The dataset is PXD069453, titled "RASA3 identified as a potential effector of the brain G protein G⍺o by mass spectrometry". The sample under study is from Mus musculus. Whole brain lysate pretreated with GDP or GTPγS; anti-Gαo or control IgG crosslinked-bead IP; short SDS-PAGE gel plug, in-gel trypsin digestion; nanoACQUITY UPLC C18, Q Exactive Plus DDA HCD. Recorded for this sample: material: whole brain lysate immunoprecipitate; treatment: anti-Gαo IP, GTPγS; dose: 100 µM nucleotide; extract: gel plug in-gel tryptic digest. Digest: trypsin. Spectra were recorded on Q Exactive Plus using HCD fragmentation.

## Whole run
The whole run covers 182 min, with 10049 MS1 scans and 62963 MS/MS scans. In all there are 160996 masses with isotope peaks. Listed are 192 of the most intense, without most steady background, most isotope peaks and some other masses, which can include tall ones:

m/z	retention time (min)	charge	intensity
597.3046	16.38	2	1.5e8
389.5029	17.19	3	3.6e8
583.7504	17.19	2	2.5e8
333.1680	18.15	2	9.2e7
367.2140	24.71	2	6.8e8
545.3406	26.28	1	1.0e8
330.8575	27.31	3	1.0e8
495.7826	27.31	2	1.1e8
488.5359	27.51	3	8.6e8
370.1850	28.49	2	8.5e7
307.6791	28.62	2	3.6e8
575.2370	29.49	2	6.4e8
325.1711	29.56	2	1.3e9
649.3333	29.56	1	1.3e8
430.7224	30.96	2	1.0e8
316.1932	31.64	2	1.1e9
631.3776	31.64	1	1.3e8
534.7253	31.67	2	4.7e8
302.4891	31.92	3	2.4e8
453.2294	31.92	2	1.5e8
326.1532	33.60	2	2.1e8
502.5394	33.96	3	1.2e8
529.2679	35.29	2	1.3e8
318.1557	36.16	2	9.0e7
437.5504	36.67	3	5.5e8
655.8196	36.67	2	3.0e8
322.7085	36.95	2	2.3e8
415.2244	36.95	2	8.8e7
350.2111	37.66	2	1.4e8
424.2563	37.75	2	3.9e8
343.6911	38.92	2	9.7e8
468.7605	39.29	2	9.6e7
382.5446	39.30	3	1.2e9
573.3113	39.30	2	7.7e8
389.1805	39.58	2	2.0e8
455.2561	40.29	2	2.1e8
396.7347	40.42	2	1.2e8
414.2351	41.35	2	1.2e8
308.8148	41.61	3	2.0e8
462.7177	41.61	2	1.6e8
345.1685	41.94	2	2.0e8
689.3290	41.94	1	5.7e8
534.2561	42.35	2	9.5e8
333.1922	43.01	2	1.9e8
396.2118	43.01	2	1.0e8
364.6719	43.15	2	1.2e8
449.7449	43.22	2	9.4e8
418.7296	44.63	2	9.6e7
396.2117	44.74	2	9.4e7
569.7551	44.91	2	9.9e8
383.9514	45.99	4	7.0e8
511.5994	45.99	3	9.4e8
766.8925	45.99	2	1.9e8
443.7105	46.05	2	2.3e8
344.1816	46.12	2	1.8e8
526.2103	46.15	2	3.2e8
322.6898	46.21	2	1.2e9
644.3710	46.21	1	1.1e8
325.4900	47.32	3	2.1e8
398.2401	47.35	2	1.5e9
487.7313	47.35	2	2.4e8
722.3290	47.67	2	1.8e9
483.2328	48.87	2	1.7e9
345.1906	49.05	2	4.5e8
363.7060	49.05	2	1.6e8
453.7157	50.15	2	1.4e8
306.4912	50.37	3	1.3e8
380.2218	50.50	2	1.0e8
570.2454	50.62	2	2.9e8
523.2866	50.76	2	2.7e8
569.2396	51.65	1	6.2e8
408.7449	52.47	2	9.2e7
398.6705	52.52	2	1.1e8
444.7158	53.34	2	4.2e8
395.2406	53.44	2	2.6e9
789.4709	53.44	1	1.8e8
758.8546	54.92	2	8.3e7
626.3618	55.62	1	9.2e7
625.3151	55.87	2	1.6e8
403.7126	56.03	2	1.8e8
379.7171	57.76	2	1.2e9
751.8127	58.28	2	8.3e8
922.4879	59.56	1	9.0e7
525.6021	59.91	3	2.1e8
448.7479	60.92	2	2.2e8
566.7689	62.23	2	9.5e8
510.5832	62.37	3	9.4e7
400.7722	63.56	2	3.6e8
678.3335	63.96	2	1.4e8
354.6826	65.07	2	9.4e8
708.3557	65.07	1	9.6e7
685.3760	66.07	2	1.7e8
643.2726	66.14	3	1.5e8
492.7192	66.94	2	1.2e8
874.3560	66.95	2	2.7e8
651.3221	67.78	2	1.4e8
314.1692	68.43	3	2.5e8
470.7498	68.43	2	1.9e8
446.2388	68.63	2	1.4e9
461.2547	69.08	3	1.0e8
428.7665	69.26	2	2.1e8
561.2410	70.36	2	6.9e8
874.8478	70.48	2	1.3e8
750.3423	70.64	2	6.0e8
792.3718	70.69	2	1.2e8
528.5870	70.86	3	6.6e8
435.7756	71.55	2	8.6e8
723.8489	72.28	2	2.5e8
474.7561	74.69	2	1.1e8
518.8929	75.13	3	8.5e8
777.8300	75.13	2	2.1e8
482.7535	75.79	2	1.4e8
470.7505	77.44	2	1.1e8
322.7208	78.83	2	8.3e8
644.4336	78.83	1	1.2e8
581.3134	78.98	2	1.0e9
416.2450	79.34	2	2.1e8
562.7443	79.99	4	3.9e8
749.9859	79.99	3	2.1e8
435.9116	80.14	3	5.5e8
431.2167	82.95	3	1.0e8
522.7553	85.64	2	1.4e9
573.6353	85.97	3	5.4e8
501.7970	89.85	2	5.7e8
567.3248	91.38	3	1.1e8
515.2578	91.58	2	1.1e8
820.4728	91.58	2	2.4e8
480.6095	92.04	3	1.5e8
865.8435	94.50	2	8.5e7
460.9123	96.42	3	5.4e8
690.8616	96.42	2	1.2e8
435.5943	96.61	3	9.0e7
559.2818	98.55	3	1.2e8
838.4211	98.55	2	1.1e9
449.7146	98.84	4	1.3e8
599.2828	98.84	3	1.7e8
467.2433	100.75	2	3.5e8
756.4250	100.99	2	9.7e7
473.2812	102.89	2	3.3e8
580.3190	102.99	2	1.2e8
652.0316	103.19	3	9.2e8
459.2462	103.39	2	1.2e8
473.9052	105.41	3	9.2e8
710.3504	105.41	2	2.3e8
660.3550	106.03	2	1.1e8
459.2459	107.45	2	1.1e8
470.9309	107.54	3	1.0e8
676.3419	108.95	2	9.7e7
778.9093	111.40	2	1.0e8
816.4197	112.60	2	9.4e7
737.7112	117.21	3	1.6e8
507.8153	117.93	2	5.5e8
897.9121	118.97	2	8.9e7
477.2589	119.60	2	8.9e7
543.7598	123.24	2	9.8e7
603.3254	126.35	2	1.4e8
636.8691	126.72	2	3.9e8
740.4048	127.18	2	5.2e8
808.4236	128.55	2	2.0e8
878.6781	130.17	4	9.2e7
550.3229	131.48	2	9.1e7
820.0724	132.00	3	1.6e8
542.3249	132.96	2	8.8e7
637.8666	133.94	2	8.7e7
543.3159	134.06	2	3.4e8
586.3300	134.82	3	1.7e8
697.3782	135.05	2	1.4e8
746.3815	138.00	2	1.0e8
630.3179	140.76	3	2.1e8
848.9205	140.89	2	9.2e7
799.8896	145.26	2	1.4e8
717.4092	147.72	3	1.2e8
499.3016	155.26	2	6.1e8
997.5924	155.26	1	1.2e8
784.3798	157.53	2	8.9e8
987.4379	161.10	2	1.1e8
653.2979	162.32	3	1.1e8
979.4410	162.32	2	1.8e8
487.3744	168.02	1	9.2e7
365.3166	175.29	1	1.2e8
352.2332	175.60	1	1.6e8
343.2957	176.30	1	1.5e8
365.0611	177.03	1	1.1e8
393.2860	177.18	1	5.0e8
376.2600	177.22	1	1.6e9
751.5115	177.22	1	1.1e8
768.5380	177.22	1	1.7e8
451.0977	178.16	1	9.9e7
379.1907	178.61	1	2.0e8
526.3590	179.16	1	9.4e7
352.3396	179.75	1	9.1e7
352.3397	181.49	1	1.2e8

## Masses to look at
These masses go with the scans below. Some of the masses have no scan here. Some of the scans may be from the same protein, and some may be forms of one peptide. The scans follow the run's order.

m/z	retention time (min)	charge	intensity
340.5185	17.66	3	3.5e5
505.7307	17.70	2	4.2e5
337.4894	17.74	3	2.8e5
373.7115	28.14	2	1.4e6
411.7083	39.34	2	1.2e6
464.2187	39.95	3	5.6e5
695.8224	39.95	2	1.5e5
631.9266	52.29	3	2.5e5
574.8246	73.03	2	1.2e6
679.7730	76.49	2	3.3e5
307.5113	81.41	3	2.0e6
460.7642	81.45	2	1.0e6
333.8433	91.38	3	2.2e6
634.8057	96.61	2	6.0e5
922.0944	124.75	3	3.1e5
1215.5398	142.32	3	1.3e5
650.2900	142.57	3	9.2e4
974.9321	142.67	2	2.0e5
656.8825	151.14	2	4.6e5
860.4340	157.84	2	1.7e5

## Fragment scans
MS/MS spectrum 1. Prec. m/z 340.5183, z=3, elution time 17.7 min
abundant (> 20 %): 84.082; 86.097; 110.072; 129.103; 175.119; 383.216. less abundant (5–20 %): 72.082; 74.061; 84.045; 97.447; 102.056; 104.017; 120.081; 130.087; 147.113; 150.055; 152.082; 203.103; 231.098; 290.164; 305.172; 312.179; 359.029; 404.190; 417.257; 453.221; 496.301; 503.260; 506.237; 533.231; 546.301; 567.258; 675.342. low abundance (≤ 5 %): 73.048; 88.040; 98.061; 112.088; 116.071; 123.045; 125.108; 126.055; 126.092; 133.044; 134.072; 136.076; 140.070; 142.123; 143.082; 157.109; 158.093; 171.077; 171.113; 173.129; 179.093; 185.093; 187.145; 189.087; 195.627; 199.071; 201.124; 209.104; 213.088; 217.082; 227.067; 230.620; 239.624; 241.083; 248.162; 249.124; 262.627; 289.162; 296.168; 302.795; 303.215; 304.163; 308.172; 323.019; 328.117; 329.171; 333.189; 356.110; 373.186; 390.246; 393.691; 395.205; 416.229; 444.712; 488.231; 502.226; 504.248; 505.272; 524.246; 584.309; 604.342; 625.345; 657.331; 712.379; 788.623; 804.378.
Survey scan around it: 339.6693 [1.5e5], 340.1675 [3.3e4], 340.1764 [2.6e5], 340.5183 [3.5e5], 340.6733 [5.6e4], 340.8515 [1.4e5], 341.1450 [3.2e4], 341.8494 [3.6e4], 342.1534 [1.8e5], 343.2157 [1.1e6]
Ions assigned:
147.11: y(1)+
74.06: y(1)++
248.16: y(2)+
416.23: y(7)++
189.09: b(2)+
546.30: b(5)+
675.34: b(6)+
129.10: y(1)-H2O+
130.09: y(1)-NH3+
116.07: y(2)-NH3++
171.08: b(2)-H2O+
657.33: b(6)-H2O+
84.05: imm E-H2O
84.08: imm K-NH3
86.10: imm L/I
102.06: imm E
120.08: imm F
Top hit: STLFPEPTK
Confidence: 0.80

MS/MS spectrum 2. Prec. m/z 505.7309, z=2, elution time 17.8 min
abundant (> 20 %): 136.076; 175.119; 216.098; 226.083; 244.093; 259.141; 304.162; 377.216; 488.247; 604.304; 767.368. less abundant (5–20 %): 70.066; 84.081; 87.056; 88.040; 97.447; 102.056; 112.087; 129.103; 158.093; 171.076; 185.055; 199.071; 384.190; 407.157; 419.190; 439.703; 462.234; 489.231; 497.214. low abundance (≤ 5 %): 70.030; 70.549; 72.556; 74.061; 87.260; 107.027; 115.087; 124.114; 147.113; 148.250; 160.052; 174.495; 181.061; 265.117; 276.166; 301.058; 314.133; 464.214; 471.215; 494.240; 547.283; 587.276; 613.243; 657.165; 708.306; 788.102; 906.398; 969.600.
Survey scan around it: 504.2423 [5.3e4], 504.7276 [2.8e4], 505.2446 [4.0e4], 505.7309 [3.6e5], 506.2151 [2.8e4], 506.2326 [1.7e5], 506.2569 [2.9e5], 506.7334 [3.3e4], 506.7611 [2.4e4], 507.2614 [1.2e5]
Ions assigned:
175.12: y(1)+
304.16: y(2)+
419.19: y(3)+
547.28: y(4)+
604.30: y(5)+
767.37: y(6)+
384.19: y(6)++
244.09: b(2)+
407.16: b(3)+
158.09: y(1)-NH3+
587.28: y(5)-NH3+
439.70: y(7)-H2O++
226.08: b(2)-H2O+
87.06: a(1)+
216.10: a(2)+
497.21: precursor-NH3++
464.21: internal YGKD
84.08: imm K-NH3
88.04: imm D
102.06: imm E
112.09: imm R-NH3
136.08: imm Y
Top hit: NEYGKDER
Confidence: 0.99

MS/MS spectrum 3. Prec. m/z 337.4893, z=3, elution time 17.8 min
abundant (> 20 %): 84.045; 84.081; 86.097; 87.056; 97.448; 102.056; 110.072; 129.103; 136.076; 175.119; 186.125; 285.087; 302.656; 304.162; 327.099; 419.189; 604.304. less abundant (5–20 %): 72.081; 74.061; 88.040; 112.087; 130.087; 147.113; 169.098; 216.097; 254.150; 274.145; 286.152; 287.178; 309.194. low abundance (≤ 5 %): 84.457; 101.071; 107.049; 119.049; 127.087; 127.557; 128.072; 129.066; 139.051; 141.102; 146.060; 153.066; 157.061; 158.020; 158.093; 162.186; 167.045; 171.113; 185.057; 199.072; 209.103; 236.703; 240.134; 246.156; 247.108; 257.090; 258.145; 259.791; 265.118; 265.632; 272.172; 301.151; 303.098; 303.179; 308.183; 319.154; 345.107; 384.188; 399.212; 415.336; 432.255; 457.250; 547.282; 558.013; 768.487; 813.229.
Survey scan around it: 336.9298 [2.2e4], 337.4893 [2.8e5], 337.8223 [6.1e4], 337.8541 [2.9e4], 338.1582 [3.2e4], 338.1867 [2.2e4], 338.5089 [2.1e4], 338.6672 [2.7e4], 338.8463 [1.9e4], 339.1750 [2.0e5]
The same neutral mass as scan 2, at another charge and at about the same time. Recurring here: scan 2's y(1)+, y(2)+, y(3)+, y(4)+, y(5)+ and y(6)++.
Ions assigned:
175.12: y(1)+
304.16: y(2)+
419.19: y(3)+
547.28: y(4)+
274.15: y(4)++
604.30: y(5)+
302.66: y(5)++
384.19: y(6)++
158.09: y(1)-NH3+
286.15: y(2)-H2O+
265.63: y(4)-NH3++
87.06: a(1)+
216.10: a(2)+
301.15: internal GKD
84.05: imm E-H2O
84.08: imm K-NH3
88.04: imm D
102.06: imm E
112.09: imm R-NH3
136.08: imm Y
Top hit: NEYGKDER
Confidence: 0.99

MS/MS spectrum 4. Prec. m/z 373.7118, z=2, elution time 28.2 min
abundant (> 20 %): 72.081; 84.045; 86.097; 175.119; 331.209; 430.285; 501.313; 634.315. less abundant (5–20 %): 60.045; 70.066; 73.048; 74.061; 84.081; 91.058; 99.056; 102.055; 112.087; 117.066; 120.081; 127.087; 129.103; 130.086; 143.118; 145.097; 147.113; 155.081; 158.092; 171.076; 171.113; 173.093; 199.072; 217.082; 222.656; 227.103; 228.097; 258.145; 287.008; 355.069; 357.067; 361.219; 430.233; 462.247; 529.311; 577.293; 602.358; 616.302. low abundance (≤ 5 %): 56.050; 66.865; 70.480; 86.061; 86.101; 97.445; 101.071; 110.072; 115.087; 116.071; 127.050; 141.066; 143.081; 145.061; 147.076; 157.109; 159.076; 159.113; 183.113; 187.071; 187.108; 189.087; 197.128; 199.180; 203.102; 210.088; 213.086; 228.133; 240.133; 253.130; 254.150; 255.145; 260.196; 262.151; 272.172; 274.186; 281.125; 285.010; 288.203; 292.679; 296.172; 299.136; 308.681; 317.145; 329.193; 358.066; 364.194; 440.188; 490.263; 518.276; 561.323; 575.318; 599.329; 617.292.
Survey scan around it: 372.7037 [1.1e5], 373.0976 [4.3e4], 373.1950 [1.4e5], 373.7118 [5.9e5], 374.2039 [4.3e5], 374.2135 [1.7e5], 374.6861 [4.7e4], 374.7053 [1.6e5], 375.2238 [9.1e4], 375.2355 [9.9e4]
Ions assigned:
175.12: y(1)+
274.19: y(2)+
331.21: y(3)+
501.31: y(5)+
602.36: y(6)+
145.06: b(2)+
317.15: b(4)+
157.11: y(1)-H2O+
158.09: y(1)-NH3+
292.68: y(6)-H2O++
127.05: b(2)-H2O+
228.10: b(3)-H2O+
299.14: b(4)-H2O+
117.07: a(2)+
228.13: internal AVG
60.05: imm S
72.08: imm V
74.06: imm T
112.09: imm R-NH3
Top hit: GSTAVGVR
Confidence: 0.99

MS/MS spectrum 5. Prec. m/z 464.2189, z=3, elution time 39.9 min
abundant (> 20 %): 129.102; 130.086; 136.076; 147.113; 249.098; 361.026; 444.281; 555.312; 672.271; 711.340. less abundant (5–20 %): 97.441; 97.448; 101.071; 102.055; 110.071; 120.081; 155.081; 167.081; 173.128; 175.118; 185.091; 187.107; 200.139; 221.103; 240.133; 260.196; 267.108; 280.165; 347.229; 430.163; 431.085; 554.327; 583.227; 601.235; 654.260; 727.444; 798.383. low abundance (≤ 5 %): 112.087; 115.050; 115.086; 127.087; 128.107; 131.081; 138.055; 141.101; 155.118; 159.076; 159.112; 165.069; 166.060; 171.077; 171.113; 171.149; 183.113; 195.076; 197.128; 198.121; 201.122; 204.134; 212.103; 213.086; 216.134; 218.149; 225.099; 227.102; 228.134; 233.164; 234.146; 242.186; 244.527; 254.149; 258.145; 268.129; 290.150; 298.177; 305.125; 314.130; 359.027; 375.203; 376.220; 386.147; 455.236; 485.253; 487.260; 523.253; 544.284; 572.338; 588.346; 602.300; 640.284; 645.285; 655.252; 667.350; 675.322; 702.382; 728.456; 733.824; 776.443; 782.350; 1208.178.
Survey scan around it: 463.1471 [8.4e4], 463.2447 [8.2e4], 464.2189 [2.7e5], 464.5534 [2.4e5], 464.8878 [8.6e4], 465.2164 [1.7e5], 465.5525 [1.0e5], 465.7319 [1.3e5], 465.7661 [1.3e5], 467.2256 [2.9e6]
Ions assigned:
147.11: y(1)+
260.20: y(2)+
347.23: y(3)+
444.28: y(4)+
572.34: y(5)+
267.11: b(2)+
601.24: b(5)+
672.27: b(6)+
129.10: y(1)-H2O+
130.09: y(1)-NH3+
242.19: y(2)-H2O+
554.33: y(5)-H2O+
555.31: y(5)-NH3+
249.10: b(2)-H2O+
583.23: b(5)-H2O+
654.26: b(6)-H2O+
655.25: b(6)-NH3+
102.06: a(1)+
167.08: internal PS-H2O
173.13: internal SI-CO
183.11: internal SI-H2O
185.09: internal PS
201.12: internal SI
280.17: internal PSI-H2O
298.18: internal PSI
101.07: imm Q
110.07: imm H
136.08: imm Y
Top hit: EHYGNAM[+15.9949]QPSIK
Confidence: 0.99

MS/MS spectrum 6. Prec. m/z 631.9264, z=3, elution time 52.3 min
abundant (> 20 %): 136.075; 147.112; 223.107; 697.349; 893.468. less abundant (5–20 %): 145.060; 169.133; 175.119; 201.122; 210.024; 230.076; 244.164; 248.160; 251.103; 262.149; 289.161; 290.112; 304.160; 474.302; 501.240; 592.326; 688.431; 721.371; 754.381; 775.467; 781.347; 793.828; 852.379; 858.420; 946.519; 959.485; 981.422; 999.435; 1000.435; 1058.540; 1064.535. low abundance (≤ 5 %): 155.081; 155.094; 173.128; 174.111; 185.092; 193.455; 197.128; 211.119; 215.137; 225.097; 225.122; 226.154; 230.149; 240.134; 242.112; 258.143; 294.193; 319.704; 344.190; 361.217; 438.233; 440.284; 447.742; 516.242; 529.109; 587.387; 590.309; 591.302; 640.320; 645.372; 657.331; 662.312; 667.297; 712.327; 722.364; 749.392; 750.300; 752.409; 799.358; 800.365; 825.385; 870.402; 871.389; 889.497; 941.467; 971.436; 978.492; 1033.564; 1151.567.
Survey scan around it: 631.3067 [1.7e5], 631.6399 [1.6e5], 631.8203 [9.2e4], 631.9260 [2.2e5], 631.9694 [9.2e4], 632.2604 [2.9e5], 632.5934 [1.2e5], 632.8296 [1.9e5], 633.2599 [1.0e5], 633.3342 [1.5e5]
Ions assigned: no assignments
Top hit: unidentified

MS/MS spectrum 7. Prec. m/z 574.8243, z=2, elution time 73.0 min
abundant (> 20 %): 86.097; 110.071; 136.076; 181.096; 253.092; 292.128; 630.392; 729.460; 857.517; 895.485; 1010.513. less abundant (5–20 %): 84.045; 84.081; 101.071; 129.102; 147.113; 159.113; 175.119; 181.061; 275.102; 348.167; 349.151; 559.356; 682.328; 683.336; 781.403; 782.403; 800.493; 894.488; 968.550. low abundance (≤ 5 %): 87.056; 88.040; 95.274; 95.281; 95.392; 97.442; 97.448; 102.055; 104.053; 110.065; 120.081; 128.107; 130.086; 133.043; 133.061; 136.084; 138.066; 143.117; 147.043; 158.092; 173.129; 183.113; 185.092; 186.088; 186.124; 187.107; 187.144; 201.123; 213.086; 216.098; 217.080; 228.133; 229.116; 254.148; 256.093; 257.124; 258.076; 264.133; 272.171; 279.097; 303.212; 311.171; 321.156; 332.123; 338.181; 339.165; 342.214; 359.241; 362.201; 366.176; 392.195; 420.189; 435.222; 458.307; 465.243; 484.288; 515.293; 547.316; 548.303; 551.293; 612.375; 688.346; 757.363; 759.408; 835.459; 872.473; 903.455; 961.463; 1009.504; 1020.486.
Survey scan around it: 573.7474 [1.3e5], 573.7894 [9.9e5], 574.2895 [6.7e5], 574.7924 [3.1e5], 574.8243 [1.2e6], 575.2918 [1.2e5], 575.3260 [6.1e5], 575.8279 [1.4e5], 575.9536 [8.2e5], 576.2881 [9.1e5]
Ions assigned:
175.12: y(1)+
359.24: y(3)+
458.31: y(4)+
559.36: y(5)+
630.39: y(6)+
729.46: y(7)+
800.49: y(8)+
857.52: y(9)+
292.13: b(2)+
349.15: b(3)+
420.19: b(4)+
158.09: y(1)-NH3+
342.21: y(3)-NH3+
612.38: y(6)-H2O+
968.55: y(10)-NH3+
484.29: y(10)-H2O++
275.10: b(2)-NH3+
332.12: b(3)-NH3+
264.13: a(2)+
321.16: a(3)+
392.20: a(4)+
173.13: internal TV-CO
183.11: internal TV-H2O
186.09: internal QG
201.12: internal TV
228.13: internal GAV
257.12: internal QGA
84.05: imm Q-NH3
86.10: imm L/I
101.07: imm Q
136.08: imm Y
Top hit: YQGAVATVIAR
Confidence: 0.99
Probable second peptide in the scan: HDLVMNVYR/2 at m/z 573.79, with b(2)+ 253.09, y(2)+ 338.18, b(3)+ 366.18, b(4)+ 465.24, y(4)+ 551.29, y(5)+ 682.33, y(6)+ 781.40, y(7)+ 894.49

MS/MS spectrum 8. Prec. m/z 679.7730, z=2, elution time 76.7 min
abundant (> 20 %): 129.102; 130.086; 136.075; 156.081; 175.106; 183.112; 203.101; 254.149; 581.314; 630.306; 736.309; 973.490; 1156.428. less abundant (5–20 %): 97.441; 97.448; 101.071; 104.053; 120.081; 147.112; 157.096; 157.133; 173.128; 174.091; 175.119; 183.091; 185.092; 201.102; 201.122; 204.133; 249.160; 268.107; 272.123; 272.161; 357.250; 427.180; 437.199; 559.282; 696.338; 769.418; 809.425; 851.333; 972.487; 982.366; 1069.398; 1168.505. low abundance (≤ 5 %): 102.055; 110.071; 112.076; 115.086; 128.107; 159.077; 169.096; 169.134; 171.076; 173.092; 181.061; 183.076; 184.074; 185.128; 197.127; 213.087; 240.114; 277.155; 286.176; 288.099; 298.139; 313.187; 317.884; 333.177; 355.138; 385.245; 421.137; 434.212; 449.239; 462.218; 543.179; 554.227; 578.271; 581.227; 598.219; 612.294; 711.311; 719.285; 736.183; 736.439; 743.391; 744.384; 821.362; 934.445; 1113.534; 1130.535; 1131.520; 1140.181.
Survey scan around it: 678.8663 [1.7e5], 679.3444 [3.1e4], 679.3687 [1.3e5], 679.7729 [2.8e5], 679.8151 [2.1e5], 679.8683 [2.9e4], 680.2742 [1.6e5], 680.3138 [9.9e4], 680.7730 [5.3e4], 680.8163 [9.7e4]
Ions assigned:
175.12: y(1)+
437.20: y(3)+
736.31: y(6)+
851.33: y(7)+
982.37: y(8)+
1069.40: y(9)+
1156.43: y(10)+
203.10: b(2)+
719.29: y(6)-NH3+
185.09: b(2)-H2O+
272.12: b(3)-H2O+
175.11: a(2)+
421.14: internal SSMD
104.05: imm M
Top hit: TTSSMDPSDMMR
Confidence: 0.99

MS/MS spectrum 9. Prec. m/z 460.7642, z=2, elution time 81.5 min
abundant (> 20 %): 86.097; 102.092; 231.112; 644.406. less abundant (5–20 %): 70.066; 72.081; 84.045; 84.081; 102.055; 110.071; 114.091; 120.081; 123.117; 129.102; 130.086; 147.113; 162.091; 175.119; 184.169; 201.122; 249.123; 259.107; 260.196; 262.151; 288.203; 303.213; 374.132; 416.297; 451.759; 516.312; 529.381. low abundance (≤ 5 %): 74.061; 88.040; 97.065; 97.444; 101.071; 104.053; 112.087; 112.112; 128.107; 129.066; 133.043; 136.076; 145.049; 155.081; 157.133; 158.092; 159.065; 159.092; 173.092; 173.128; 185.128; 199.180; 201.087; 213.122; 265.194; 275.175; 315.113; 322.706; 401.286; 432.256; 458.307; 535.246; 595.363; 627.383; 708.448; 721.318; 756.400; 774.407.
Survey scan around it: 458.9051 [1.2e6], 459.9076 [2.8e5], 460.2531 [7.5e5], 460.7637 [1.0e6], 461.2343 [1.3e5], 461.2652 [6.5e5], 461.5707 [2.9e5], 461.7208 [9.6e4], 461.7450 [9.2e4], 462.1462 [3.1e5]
Ions assigned:
147.11: y(1)+
303.21: y(2)+
416.30: y(3)+
529.38: y(4)+
265.19: y(4)++
644.41: y(5)+
322.71: y(5)++
774.41: b(6)+
129.10: y(1)-H2O+
130.09: y(1)-NH3+
627.38: y(5)-NH3+
259.11: b(2)-H2O+
374.13: b(3)-H2O+
756.40: b(6)-H2O+
102.06: a(1)+
249.12: a(2)+
451.76: precursor-H2O++
84.05: imm E-H2O
84.08: imm K-NH3
86.10: imm L/I
88.04: imm D
112.09: imm R-NH3
120.08: imm F
Top hit: EFDLLRK
Confidence: 0.99

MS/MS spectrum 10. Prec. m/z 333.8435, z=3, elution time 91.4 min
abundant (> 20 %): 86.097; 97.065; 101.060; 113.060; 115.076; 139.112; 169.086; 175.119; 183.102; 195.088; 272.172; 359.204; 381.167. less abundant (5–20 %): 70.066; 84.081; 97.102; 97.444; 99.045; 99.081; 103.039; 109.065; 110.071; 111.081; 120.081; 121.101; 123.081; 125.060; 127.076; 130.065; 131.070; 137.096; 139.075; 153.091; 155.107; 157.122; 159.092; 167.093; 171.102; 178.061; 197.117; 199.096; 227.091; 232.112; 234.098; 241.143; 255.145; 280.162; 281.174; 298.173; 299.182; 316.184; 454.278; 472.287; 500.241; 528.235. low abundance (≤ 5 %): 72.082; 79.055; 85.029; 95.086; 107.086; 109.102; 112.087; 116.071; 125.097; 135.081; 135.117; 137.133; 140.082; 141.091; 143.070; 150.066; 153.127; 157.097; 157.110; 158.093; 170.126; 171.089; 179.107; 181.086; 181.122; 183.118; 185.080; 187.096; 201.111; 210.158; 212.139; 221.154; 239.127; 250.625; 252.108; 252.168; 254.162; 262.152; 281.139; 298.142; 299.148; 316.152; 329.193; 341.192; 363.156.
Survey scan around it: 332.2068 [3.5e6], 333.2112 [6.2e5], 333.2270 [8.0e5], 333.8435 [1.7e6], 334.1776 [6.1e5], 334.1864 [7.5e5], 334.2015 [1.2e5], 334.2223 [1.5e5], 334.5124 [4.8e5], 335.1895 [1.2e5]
Ions assigned:
175.12: y(1)+
272.17: y(2)+
359.20: y(3)+
472.29: y(4)+
195.09: b(2)+
381.17: b(3)+
528.24: b(4)+
158.09: y(1)-NH3+
254.16: y(2)-H2O+
255.15: y(2)-NH3+
341.19: y(3)-H2O+
171.10: y(3)-H2O++
454.28: y(4)-H2O+
363.16: b(3)-H2O+
167.09: a(2)+
500.24: a(4)+
70.07: imm P
86.10: imm L/I
110.07: imm H
112.09: imm R-NH3
120.08: imm F
159.09: imm W
Top hit: GHWFLSPR
Confidence: 0.99

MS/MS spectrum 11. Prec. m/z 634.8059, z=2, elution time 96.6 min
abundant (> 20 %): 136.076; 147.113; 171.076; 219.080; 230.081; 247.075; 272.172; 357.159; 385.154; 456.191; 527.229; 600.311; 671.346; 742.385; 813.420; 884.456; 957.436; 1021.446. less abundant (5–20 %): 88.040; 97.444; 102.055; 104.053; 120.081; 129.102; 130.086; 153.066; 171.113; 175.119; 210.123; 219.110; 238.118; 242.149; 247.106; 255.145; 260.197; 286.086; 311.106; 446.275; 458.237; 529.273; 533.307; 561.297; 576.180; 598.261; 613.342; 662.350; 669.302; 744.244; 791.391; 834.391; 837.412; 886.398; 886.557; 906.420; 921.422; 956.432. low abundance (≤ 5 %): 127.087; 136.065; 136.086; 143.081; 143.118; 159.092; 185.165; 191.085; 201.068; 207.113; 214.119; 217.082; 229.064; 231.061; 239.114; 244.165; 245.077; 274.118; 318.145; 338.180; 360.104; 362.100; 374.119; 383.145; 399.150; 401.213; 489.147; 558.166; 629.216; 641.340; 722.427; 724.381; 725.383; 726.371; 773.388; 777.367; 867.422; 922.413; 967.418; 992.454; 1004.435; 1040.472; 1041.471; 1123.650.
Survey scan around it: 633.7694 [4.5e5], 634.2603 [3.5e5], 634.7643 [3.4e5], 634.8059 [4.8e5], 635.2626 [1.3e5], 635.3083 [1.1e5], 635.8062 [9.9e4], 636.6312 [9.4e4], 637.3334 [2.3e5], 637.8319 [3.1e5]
Ions assigned:
175.12: y(1)+
272.17: y(2)+
401.21: y(3)+
458.24: y(4)+
529.27: y(5)+
600.31: y(6)+
671.35: y(7)+
742.39: y(8)+
813.42: y(9)+
884.46: y(10)+
286.09: b(3)+
385.15: b(4)+
456.19: b(5)+
527.23: b(6)+
598.26: b(7)+
669.30: b(8)+
255.15: y(2)-NH3+
724.38: y(8)-H2O+
357.16: a(4)+
214.12: internal AAA
242.15: internal AAV
102.06: imm E
Top hit: C[+39.9949]AAVAAAAAAGEPR
Confidence: 0.70

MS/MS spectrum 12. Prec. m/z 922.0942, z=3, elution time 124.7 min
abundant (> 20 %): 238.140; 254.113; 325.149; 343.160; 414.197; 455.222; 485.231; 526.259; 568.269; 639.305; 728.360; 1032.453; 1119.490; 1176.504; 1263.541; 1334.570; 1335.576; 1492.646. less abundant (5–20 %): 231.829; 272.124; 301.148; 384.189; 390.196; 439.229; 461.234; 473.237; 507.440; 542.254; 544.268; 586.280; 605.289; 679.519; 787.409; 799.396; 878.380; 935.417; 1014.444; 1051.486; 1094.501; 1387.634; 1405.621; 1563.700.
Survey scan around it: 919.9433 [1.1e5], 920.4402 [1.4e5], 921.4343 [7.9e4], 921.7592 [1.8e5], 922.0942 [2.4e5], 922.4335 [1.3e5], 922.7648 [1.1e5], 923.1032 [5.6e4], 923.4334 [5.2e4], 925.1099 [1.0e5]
Ions assigned: no assignments
Top hit: unknown

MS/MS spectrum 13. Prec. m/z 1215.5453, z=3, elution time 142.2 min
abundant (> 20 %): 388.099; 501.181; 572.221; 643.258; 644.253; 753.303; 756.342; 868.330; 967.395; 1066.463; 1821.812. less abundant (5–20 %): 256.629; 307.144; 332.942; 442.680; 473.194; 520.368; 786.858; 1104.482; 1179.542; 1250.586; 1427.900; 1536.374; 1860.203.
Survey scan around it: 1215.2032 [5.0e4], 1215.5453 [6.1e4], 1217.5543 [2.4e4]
Ions assigned: no assignments
Top hit: no peptide assigned

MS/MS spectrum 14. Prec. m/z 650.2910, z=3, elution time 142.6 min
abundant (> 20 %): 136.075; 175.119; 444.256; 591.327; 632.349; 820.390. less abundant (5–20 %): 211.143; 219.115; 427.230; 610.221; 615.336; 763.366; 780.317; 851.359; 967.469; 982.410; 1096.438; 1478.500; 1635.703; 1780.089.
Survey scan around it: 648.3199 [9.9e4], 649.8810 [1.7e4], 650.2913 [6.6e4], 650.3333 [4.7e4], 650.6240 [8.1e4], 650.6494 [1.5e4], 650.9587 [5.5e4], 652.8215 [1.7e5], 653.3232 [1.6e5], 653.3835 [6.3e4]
Ions assigned:
175.12: y(1)+
444.26: y(4)+
591.33: y(5)+
763.37: y(7)+
820.39: y(8)+
967.47: y(9)+
610.22: b(5)+
780.32: b(7)+
851.36: b(8)+
982.41: b(9)+
427.23: y(4)-NH3+
136.08: imm Y
Top hit: YPDSM[+15.9949]LGAMFGGDFPTAR
Confidence: 0.98

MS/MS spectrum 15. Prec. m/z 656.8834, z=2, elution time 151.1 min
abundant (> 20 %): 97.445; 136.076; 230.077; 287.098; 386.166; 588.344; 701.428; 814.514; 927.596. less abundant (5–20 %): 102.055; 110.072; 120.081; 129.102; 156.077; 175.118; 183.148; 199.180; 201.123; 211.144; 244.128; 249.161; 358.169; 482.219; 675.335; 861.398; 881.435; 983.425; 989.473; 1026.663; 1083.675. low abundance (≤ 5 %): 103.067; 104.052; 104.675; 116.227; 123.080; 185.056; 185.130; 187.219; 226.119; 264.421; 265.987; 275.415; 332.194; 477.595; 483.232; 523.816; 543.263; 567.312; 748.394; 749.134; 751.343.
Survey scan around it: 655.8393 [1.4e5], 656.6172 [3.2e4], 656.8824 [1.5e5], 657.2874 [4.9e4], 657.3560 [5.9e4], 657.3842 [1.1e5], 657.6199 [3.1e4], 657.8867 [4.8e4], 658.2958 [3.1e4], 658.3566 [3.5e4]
Ions assigned:
175.12: y(1)+
588.34: y(5)+
701.43: y(6)+
814.51: y(7)+
927.60: y(8)+
1026.66: y(9)+
1083.68: y(10)+
230.08: b(2)+
287.10: b(3)+
386.17: b(4)+
482.22: b(5)-NH3+
358.17: a(4)+
Top hit: NDGVLLLQALTR
Confidence: 0.99

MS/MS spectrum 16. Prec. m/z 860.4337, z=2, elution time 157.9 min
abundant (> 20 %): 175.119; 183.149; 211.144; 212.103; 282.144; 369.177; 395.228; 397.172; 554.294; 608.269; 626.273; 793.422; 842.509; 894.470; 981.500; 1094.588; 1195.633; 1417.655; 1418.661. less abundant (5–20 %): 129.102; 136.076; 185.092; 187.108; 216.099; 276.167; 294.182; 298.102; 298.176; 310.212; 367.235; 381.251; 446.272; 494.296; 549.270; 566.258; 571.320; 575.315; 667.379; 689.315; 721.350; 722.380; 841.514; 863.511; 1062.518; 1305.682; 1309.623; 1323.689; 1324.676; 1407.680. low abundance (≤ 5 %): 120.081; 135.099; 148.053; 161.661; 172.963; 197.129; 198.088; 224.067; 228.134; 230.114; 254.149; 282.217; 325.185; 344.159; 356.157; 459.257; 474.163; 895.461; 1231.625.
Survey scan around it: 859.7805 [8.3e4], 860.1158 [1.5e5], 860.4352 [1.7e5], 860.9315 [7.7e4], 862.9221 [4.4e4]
Ions assigned:
175.12: y(1)+
276.17: y(2)+
446.27: y(4)+
575.32: y(5)+
722.38: y(6)+
793.42: y(7)+
894.47: y(8)+
981.50: y(9)+
1094.59: y(10)+
1195.63: y(11)+
1323.69: y(12)+
298.10: b(3)+
397.17: b(4)+
626.27: b(6)+
1305.68: y(12)-H2O+
608.27: b(6)-H2O+
721.35: b(7)-H2O+
369.18: a(4)+
212.10: internal QT-H2O
228.13: internal VQ
230.11: internal QT
120.08: imm F
Top hit: [-17.0265]-QADVQTLSTAFEAVTR
Confidence: 0.99

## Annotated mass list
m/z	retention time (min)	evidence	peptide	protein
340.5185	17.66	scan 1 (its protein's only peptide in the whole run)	STLFPEPTK (uncertain)	Champ1, if the peptide is right (rests on one peptide)
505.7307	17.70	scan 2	NEYGKDER	Ntrk2
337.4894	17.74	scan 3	NEYGKDER	Ntrk2
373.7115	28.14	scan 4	GSTAVGVR	Psma7
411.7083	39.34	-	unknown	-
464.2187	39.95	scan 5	EHYGNAM[+15.9949]QPSIK	Phyhipl
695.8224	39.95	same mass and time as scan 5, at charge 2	EHYGNAM[+15.9949]QPSIK	Phyhipl
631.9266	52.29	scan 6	unknown	-
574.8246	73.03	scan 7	YQGAVATVIAR	Pitpnm1
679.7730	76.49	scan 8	TTSSMDPSDMMR	Mark3
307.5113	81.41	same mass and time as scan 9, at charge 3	EFDLLRK	Kctd6
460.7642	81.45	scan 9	EFDLLRK	Kctd6
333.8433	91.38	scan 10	GHWFLSPR	Phyhipl (or a close relative)
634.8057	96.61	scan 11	C[+39.9949]AAVAAAAAAGEPR (uncertain)	Itpka, if the peptide is right
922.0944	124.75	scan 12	unknown	-
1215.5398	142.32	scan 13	unknown	-
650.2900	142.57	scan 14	YPDSM[+15.9949]LGAMFGGDFPTAR	Kctd6
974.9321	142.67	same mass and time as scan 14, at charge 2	YPDSM[+15.9949]LGAMFGGDFPTAR	Kctd6
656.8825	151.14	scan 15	NDGVLLLQALTR	Uso1
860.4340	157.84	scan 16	[-17.0265]-QADVQTLSTAFEAVTR	Pitpnm1

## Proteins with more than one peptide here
- Scans 5 and 10: 2 peptides of Phytanoyl-CoA hydroxylase-interacting protein-like (Phyhipl, Q8BGT8). These scans cover residues 119-126 and 199-210 of its 375 residues. 1 of the peptides could also come from a close relative.
- Scans 7 and 16: 2 peptides of Membrane-associated phosphatidylinositol transfer protein 1 (Pitpnm1, O35954). These scans cover residues 450-465 and 528-538 of its 1243 residues.
- Scans 9 and 14: 2 peptides of BTB/POZ domain-containing protein KCTD6 (Kctd6, Q8BNL5). These scans cover residues 33-50 and 85-91 of its 237 residues.